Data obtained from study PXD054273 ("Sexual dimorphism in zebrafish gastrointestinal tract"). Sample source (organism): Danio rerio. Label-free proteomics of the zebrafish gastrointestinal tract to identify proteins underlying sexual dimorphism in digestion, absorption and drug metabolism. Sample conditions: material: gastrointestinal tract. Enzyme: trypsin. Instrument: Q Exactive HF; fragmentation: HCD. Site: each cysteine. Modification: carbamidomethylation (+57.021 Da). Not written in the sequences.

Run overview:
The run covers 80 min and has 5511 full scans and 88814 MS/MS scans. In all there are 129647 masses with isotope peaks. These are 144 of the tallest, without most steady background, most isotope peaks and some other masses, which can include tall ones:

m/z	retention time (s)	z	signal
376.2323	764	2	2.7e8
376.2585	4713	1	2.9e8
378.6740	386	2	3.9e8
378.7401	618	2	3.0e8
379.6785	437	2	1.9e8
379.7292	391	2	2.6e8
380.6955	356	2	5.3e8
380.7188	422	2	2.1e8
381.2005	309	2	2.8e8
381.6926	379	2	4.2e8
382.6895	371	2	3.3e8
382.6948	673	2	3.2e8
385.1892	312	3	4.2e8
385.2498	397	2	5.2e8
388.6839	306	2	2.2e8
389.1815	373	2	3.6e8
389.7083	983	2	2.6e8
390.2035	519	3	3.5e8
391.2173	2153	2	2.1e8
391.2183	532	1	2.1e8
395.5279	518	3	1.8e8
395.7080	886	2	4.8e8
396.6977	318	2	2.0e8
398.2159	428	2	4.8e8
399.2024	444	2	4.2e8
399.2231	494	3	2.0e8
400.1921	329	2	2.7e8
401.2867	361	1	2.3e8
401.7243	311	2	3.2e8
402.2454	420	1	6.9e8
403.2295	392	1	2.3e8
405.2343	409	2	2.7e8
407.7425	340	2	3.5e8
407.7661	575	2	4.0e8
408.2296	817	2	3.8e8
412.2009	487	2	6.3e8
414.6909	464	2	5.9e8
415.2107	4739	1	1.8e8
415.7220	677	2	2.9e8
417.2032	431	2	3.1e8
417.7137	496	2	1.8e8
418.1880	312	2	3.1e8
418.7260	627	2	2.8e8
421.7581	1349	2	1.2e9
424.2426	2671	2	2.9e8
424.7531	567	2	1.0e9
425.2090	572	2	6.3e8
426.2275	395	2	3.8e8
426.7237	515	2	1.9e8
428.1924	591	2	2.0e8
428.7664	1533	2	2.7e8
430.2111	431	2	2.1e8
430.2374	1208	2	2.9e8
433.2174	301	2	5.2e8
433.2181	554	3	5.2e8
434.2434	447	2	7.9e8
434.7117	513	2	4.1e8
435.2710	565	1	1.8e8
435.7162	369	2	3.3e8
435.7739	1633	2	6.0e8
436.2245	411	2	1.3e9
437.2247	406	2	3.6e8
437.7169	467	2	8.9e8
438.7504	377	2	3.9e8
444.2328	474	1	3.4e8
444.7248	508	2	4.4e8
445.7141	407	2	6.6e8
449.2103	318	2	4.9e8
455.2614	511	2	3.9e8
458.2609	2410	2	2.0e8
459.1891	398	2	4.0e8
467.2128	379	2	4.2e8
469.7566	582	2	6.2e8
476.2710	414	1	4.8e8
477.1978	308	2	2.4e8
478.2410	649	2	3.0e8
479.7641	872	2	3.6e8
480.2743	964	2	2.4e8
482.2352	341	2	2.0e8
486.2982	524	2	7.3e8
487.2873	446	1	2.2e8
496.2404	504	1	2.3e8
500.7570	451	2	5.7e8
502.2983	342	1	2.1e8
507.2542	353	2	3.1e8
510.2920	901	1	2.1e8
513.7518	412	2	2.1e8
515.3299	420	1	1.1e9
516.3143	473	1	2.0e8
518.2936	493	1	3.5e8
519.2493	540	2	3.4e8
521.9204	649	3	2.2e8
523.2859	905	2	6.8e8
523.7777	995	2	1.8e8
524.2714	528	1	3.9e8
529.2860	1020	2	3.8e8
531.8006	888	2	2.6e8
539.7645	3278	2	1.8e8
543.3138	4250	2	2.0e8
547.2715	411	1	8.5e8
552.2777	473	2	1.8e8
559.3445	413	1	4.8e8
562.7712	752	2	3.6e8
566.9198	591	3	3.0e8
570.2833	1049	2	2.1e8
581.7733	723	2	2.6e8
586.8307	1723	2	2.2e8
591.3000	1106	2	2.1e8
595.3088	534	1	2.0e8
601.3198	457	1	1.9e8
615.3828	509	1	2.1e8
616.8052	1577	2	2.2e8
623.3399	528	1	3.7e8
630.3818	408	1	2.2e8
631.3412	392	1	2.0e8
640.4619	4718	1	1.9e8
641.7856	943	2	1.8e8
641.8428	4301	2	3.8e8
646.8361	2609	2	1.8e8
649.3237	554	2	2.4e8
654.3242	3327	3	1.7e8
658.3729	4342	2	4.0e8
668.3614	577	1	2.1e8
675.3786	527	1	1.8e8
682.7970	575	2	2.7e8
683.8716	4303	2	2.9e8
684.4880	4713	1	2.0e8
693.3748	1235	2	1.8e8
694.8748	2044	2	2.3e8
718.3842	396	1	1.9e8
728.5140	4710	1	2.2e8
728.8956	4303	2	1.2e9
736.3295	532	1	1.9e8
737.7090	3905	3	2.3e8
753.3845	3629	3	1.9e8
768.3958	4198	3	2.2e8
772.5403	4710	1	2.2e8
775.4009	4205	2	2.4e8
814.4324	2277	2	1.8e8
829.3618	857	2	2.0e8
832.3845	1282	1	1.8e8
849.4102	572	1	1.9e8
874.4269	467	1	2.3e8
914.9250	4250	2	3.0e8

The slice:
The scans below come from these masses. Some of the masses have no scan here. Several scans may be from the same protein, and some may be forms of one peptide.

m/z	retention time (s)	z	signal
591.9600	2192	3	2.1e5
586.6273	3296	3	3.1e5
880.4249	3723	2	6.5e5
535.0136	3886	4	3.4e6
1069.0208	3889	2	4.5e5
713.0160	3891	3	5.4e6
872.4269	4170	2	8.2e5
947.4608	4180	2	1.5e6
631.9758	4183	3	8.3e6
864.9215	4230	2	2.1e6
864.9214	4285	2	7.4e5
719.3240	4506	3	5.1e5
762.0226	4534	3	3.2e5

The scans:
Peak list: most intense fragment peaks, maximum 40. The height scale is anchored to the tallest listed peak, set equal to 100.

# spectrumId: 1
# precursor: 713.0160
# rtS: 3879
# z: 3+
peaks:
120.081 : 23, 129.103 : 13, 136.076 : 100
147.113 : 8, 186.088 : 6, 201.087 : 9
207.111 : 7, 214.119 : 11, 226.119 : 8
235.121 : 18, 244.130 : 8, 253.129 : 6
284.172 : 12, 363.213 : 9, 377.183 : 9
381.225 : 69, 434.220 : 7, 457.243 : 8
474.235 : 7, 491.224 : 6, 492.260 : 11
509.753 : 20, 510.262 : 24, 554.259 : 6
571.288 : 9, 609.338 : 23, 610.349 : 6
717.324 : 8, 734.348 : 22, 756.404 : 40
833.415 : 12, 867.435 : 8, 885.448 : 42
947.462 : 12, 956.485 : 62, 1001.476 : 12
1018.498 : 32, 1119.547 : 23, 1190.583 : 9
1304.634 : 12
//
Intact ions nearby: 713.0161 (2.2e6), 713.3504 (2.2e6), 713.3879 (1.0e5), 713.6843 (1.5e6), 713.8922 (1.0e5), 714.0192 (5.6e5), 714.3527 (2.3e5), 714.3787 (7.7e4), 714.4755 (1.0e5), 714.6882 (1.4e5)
Peak annotations: 136.08 (imm. Y), 381.23 (y3), 956.49 (y8), 885.45 (y7), 756.40 (y6), 1018.50 (b9), 510.26 (y4), 609.34 (y5), 120.08 (imm. F), 1119.55 (y9), 734.35 (b6), 509.75 (b9²⁺), 235.12 (internal PH), 129.10 (y1-H2O), 1304.63 (y11), 833.42 (b7), 947.46 (b8), 284.17 (y2), 1001.48 (b9-NH3), 492.26 (y4-H2O), 214.12 (internal NV), 1190.58 (y10), 201.09 (internal AE), 571.29 (b5), 377.18 (internal VNY), 363.21 (y3-H2O), 147.11 (y1), 717.32 (b6-NH3), 244.13 (b2), 867.44 (y7-H2O), 457.24 (b4), 226.12 (b2-H2O), 474.24 (b8²⁺), 434.22 (y7-H2O²⁺), 491.22 (internal NVNY), 554.26 (b5-NH3), 186.09 (internal NA)
Peptide candidates:
1. DKNVNYVNAYAEFVEPHK, confident
From: thioredoxin-disulfide reductase (NADPH) (txnrd3, A0A8M1PCD1)

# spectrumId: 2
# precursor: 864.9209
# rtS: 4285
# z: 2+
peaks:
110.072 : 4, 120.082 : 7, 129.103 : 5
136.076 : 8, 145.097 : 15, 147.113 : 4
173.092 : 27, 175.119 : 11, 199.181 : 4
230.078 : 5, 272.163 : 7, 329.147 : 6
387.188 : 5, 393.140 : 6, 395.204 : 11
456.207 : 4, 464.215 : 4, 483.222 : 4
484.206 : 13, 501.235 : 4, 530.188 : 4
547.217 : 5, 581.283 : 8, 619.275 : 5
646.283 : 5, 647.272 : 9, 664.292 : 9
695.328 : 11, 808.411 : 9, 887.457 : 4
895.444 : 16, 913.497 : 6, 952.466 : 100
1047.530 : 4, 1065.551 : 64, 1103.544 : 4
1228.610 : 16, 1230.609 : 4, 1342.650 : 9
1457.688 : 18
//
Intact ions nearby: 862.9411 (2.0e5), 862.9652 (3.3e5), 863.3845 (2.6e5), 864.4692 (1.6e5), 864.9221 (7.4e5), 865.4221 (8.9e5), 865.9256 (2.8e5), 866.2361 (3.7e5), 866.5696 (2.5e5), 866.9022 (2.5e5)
Peak annotations: 952.47 (y8), 1065.55 (y9), 173.09 (b2), 1457.69 (y12), 1228.61 (y10), 895.44 (y7), 145.10 (a2), 484.21 (b5-NH3), 695.33 (y5), 175.12 (y1), 395.20 (y3), 1342.65 (y11), 808.41 (y6), 664.29 (b6), 647.27 (b6-NH3), 136.08 (imm. Y), 581.28 (y4), 272.16 (b3), 393.14 (internal N(+0.98)NY), 329.15 (internal VN(+0.98)N), 387.19 (b4), 230.08 (internal N(+0.98)N), 646.28 (b6-H2O), 1047.53 (y9-H2O), 501.24 (b5), 483.22 (b5-H2O)
Peptide candidates:
1. TAVN(+0.98)NYIGSLNWGYR, confident
From: thioredoxin-disulfide reductase (NADPH) (txnrd3, A0A8M1PCD1)

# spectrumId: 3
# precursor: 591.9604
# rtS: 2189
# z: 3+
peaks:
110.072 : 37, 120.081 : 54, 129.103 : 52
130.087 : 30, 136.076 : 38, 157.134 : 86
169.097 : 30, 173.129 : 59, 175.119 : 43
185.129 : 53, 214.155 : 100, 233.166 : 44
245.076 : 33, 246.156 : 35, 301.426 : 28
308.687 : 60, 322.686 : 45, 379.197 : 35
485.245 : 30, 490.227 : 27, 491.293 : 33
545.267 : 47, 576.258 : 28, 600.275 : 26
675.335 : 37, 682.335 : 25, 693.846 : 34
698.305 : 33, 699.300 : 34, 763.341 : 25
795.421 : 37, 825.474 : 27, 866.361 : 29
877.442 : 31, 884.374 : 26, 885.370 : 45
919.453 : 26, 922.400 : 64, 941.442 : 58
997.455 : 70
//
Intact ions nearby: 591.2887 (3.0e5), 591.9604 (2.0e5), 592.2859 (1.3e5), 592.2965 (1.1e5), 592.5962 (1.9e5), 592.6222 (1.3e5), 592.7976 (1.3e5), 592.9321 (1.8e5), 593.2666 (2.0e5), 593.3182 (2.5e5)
Peak annotations: 175.12 (y1), 110.07 (imm. H), 795.42 (b7), 246.16 (y2), 866.36 (y8), 490.23 (y4), 682.34 (b6)
Peptide candidates:
1. LMHQTALLGTAM(+15.99)EDAR, fairly confident
From: thioredoxin-disulfide reductase (NADPH) (txnrd3, A0A8M1PCD1)

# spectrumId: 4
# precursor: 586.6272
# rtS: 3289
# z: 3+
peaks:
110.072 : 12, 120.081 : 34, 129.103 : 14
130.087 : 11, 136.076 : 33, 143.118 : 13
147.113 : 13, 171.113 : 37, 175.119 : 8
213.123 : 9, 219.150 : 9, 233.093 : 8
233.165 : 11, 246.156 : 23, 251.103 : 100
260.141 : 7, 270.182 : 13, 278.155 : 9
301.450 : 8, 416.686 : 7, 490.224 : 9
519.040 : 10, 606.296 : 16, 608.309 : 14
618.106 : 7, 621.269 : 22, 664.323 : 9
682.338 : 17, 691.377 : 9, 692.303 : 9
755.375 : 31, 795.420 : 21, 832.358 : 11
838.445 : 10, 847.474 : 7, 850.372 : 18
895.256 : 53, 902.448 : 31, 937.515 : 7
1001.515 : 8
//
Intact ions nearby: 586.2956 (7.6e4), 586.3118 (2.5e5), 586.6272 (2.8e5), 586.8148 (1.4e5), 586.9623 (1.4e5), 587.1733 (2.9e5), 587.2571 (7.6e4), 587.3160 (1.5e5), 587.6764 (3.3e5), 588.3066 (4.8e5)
Compared with scan 3, the neutral mass is about 16.00 Da lighter. Shared peaks include scan 3's b6, b7, y1, y2 and y4. Shifted by that mass: that scan's y8 to 850.37.
Peak annotations: 246.16 (y2), 621.27 (y5), 795.42 (b7), 850.37 (y8), 682.34 (b6), 110.07 (imm. H), 832.36 (y8-H2O), 490.22 (y4), 692.30 (y6), 664.32 (b6-H2O), 175.12 (y1), 416.69 (y8-H2O²⁺)
Peptide candidates:
1. LMHQTALLGTAMEDAR, confident
From: thioredoxin-disulfide reductase (NADPH) (txnrd3, A0A8M1PCD1)

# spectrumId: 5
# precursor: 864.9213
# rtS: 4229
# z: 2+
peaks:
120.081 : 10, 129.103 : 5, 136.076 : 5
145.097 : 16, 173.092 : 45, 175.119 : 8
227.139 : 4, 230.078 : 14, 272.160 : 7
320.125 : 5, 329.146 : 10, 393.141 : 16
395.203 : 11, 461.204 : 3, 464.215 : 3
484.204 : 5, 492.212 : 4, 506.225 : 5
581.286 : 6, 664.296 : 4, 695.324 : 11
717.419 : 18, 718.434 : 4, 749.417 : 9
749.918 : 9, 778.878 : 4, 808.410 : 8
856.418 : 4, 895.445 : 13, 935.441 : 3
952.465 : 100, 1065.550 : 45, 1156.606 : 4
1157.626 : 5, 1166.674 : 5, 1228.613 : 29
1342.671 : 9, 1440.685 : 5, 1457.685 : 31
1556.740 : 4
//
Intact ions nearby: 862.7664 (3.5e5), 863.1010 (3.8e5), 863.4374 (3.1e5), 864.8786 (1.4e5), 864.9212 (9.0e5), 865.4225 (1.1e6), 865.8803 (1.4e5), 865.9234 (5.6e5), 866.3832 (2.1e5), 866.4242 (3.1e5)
The same precursor as scan 2. Shared peaks include that scan's y5, y6, y7, y8, y9, y10, y11 and y12.
Peak annotations: 952.47 (y8), 1065.55 (y9), 173.09 (b2), 1457.69 (y12), 1228.61 (y10), 393.14 (internal N(+0.98)NY), 145.10 (a2), 230.08 (internal N(+0.98)N), 895.45 (y7), 695.32 (y5), 395.20 (y3), 329.15 (internal VN(+0.98)N), 1342.67 (y11), 808.41 (y6), 175.12 (y1), 272.16 (b3), 581.29 (y4), 136.08 (imm. Y), 506.23 (internal N(+0.98)NYI), 484.20 (b5-NH3), 664.30 (b6), 856.42 (parent-NH3²⁺), 492.21 (internal VN(+0.98)NY), 1556.74 (y13), 778.88 (y13²⁺), 935.44 (y8-NH3)
Peptide candidates:
1. TAVN(+0.98)NYIGSLNWGYR, fairly confident
From: thioredoxin-disulfide reductase (NADPH) (txnrd3, A0A8M1PCD1)

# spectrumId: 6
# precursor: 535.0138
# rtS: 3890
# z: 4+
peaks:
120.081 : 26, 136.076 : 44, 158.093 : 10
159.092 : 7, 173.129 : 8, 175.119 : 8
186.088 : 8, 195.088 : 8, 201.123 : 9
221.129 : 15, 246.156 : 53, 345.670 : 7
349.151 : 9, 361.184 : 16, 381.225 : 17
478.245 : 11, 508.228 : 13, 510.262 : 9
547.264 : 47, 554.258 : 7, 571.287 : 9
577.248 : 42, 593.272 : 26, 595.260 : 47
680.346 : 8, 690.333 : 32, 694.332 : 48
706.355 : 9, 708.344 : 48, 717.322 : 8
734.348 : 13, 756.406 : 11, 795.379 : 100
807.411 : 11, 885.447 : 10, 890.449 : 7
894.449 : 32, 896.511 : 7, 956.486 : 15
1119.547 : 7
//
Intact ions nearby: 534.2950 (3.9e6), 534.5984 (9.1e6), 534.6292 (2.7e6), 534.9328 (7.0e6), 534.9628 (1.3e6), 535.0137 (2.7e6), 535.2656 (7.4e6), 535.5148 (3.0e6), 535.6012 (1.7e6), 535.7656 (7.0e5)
Same neutral mass as scan 1, at another charge and at about the same time. Recurring here: scan 1's b5, b6, y3, y4, y6, y7, y8 and y9.
Peak annotations: 136.08 (imm. Y), 120.08 (imm. F), 381.23 (y3), 956.49 (y8), 734.35 (b6), 756.41 (y6), 885.45 (y7), 349.15 (internal NAY), 706.36 (a6), 510.26 (y4), 571.29 (b5), 717.32 (b6-NH3), 554.26 (b5-NH3), 1119.55 (y9), 890.45 (y15²⁺)
Peptide candidates:
1. DKNVNYVNAYAEFVEPHK, confident
From: thioredoxin-disulfide reductase (NADPH) (txnrd3, A0A8M1PCD1)
Likely also present: GHGAGGASIVTFWDAR/3 at m/z 534.60, with 175.12 (y1), 195.09 (b2), 246.16 (y2), 361.18 (y3), 508.23 (b7), 547.26 (y4), 595.26 (b8), 694.33 (y5), 708.34 (b9), 795.38 (y6), 807.41 (b10), 894.45 (y7)

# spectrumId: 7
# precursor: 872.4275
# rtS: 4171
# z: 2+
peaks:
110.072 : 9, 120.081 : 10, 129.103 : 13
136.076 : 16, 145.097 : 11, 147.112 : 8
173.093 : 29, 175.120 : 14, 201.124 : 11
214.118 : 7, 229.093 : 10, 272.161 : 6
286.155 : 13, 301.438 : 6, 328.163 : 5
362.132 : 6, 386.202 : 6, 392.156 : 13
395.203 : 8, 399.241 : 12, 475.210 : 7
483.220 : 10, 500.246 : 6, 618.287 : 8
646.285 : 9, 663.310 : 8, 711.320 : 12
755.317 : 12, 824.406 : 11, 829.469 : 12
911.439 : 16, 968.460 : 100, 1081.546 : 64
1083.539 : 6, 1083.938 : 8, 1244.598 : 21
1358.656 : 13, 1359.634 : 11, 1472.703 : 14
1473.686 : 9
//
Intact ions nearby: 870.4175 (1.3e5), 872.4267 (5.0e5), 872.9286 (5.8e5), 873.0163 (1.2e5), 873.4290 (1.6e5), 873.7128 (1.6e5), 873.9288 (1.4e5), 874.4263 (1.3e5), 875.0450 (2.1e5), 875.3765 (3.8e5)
Against scan 5, the neutral mass is about 15.01 Da heavier. The peaks in common include scan 5's b2, b3, y1 and y3. Shifted by that mass: that scan's y12 to 1472.70.
Peak annotations: 968.46 (y8), 1081.55 (y9), 173.09 (b2), 1244.60 (y10), 136.08 (imm. Y), 911.44 (y7), 1472.70 (y12), 175.12 (y1), 1358.66 (y11), 392.16 (internal NNY), 711.32 (y5), 145.10 (a2), 824.41 (y6), 201.12 (internal SL), 229.09 (internal NN), 483.22 (b5-NH3), 646.29 (b6-NH3), 663.31 (b6), 395.20 (y3), 214.12 (internal VN), 386.20 (b4), 272.16 (b3), 500.25 (b5), 328.16 (internal VNN)
Peptide candidates:
1. TAVNNYIGSLNW(+15.99)GYR, leaning
From: thioredoxin-disulfide reductase (NADPH) (txnrd3, A0A8M1PCD1), if the peptide is right

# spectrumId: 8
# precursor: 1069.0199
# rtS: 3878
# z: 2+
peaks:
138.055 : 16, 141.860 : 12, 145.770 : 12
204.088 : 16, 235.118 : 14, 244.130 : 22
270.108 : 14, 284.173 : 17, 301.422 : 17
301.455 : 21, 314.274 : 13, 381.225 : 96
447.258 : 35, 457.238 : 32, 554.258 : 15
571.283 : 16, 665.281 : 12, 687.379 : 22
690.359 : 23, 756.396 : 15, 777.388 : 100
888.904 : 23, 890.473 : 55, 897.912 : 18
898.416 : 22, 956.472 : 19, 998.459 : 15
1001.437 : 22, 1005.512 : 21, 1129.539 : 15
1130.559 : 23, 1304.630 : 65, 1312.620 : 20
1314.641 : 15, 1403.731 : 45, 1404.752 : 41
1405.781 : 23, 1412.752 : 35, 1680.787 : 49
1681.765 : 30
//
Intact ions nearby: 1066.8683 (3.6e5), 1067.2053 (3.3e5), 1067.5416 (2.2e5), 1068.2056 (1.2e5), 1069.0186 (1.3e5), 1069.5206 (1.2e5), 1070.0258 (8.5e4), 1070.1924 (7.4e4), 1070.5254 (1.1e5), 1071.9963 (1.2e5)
Same neutral mass as scan 6, at another charge and at about the same time. Shared peaks include that scan's b5, y3, y6 and y8.
Peak annotations: 381.23 (y3), 1304.63 (y11), 1680.79 (y14), 457.24 (b4), 244.13 (b2), 956.47 (y8), 284.17 (y2), 571.28 (b5), 554.26 (b5-NH3), 756.40 (y6)
Peptide candidates:
1. DKNVNYVNAYAEFVEPHK, fairly confident
From: thioredoxin-disulfide reductase (NADPH) (txnrd3, A0A8M1PCD1)

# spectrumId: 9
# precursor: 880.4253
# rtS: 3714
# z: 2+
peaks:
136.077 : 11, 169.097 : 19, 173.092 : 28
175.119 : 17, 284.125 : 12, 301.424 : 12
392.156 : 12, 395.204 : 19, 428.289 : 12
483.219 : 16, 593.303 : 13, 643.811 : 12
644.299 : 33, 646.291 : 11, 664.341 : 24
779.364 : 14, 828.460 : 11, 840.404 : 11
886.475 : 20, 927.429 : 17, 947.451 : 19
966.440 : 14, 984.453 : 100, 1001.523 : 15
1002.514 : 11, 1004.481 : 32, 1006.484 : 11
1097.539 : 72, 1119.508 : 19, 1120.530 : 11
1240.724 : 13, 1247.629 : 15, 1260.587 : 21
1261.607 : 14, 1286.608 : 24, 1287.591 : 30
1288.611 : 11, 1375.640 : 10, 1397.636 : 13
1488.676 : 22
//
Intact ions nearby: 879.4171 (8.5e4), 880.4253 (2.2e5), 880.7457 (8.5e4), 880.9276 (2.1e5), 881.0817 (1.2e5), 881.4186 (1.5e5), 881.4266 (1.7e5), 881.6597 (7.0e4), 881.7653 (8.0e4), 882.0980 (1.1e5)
Relative to scan 5, the neutral mass is about 31.01 Da heavier. Recurring here: scan 5's b2, y1 and y3. Moved by the same mass: scan 5's y12 to 1488.68.
Peak annotations: 984.45 (y8), 1097.54 (y9), 173.09 (b2), 1488.68 (y12), 1260.59 (y10), 395.20 (y3), 927.43 (y7), 175.12 (y1), 483.22 (b5-NH3), 966.44 (y8-H2O), 392.16 (internal NNY), 136.08 (imm. Y), 840.40 (y6), 646.29 (b6-NH3)
Peptide candidates:
1. TAVNNYIGSLNW(+31.99)GYR, fairly confident
From: thioredoxin-disulfide reductase (NADPH) (txnrd3, A0A8M1PCD1)

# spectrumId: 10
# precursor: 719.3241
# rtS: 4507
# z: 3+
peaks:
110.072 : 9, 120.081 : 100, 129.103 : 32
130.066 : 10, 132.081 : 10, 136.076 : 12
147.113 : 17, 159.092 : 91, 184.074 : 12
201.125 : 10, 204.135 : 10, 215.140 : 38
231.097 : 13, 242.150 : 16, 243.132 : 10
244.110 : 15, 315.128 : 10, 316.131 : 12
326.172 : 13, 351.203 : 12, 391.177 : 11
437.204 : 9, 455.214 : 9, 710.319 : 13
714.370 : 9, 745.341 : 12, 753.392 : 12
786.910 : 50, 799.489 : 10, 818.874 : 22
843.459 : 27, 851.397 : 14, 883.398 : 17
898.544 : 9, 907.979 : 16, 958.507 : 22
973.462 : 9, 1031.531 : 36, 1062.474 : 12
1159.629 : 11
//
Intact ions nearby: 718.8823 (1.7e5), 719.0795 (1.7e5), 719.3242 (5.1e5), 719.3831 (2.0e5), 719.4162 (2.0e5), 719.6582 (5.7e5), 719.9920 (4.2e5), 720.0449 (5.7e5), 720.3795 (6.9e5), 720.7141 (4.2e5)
Peak annotations: 120.08 (imm. F), 159.09 (imm. W), 129.10 (y1-H2O), 818.87 (y13²⁺), 883.40 (y14²⁺), 147.11 (y1), 851.40 (y14-CH4SO²⁺), 710.32 (y5), 1062.47 (y8), 745.34 (y12²⁺), 391.18 (b3), 110.07 (imm. H)
Peptide candidates:
1. FGWEFAEQVTHNWETM(+15.99)K, fairly confident
From: thioredoxin-disulfide reductase (NADPH) (txnrd3, A0A8M1PCD1)

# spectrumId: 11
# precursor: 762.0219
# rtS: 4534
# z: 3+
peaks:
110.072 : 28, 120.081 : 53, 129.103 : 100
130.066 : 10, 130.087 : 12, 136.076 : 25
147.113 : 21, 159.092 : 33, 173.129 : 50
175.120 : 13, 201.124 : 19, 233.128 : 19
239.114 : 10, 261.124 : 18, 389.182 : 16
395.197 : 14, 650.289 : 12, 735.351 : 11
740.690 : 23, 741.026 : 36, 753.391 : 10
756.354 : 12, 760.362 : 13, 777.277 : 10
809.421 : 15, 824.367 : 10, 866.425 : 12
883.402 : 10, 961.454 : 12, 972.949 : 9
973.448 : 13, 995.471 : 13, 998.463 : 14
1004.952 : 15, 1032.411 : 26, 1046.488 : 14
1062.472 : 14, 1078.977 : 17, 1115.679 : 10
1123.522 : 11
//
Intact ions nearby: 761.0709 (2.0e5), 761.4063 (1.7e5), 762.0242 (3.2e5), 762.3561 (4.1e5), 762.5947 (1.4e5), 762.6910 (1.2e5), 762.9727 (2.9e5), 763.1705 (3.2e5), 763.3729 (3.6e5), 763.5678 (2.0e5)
Relative to scan 10, the neutral mass is about 128.09 Da heavier. The peaks in common include that scan's y1, y8 and y14²⁺.
Peak annotations: 129.10 (y1-H2O), 120.08 (imm. F), 741.03 (parent-CH4SO³⁺ M+1), 159.09 (imm. W), 110.07 (imm. H), 740.69 (parent-CH4SO³⁺), 147.11 (y1), 1004.95 (y16²⁺), 1062.47 (y8), 395.20 (y3), 995.47 (b8), 973.45 (y16-CH4SO²⁺ M+1), 760.36 (y6-CH4SO), 866.43 (b7), 756.35 (parent-NH3³⁺), 130.09 (y1-NH3), 1123.52 (b9), 883.40 (y14²⁺), 824.37 (y6), 972.95 (y16-CH4SO²⁺)
Peptide candidates:
1. KFGWEFAEQVTHNWETM(+15.99)K, confident
From: thioredoxin-disulfide reductase (NADPH) (txnrd3, A0A8M1PCD1)

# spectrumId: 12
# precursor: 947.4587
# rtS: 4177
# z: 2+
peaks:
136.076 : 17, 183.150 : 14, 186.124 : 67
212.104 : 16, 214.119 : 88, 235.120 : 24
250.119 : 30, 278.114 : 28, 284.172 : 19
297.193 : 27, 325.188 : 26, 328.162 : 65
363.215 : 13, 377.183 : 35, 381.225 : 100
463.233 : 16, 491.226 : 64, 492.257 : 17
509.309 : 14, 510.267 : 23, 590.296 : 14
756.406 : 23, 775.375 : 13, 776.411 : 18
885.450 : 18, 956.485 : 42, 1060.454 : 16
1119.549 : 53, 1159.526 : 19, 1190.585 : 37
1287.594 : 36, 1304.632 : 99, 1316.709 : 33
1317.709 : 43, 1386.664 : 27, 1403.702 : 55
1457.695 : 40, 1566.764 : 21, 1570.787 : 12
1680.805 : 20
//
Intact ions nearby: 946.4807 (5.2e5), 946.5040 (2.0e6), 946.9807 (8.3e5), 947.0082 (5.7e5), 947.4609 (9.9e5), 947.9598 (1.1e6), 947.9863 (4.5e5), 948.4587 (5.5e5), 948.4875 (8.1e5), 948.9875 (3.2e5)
Relative to scan 8, the neutral mass is about 243.12 Da lighter. Shared peaks include scan 8's y2, y3, y6, y8, y11 and y14. Moved by the same mass: scan 8's b4 to 214.12 (b2 here), b5 to 328.16 (b3 here).
Peak annotations: 381.23 (y3), 1304.63 (y11), 214.12 (b2), 186.12 (a2), 328.16 (b3), 491.23 (b4), 1403.70 (y12), 1119.55 (y9), 956.49 (y8), 1190.59 (y10), 1287.59 (y11-NH3), 377.18 (internal VNY), 250.12 (internal NY-CO), 278.11 (internal NY), 1386.66 (y12-NH3), 235.12 (internal PH), 756.41 (y6), 510.27 (y4), 1566.76 (y13), 1680.81 (y14), 284.17 (y2), 885.45 (y7), 492.26 (y4-H2O), 136.08 (imm. Y), 463.23 (a4), 590.30 (b5), 363.22 (y3-H2O), 775.38 (b7)
Peptide candidates:
1. NVNYVNAYAEFVEPHK, confident
From: thioredoxin-disulfide reductase (NADPH) (txnrd3, A0A8M1PCD1)
Likely also present: GGPIIAVQVENEYGSYAK/2 at m/z 947.98, with 212.10 (b3), 325.19 (b4), 509.31 (b6), 1060.45 (y9), 1159.53 (y10), 1457.70 (y13), 1570.79 (y14)

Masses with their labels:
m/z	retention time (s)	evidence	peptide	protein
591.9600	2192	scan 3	LMHQTALLGTAM(+15.99)EDAR	txnrd3
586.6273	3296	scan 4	LMHQTALLGTAMEDAR	txnrd3
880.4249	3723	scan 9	TAVNNYIGSLNW(+31.99)GYR	txnrd3
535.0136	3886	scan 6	DKNVNYVNAYAEFVEPHK	txnrd3
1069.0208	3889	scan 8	DKNVNYVNAYAEFVEPHK	txnrd3
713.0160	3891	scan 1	DKNVNYVNAYAEFVEPHK	txnrd3
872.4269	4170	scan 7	TAVNNYIGSLNW(+15.99)GYR (uncertain)	txnrd3, if the peptide is right
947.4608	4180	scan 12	NVNYVNAYAEFVEPHK	txnrd3
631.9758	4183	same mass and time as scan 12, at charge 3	NVNYVNAYAEFVEPHK	txnrd3
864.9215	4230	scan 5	TAVN(+0.98)NYIGSLNWGYR	txnrd3
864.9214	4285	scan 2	TAVN(+0.98)NYIGSLNWGYR	txnrd3
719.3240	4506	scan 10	FGWEFAEQVTHNWETM(+15.99)K	txnrd3
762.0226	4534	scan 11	KFGWEFAEQVTHNWETM(+15.99)K	txnrd3

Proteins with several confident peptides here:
- Scans 1, 2, 3, 4, 5, 6, 8, 9, 10, 11 and 12: 6 peptides of thioredoxin-disulfide reductase (NADPH) (txnrd3, A0A8M1PCD1). These scans cover residues 172-220 and 225-242 of its 602 residues. Scan 7 may belong here too.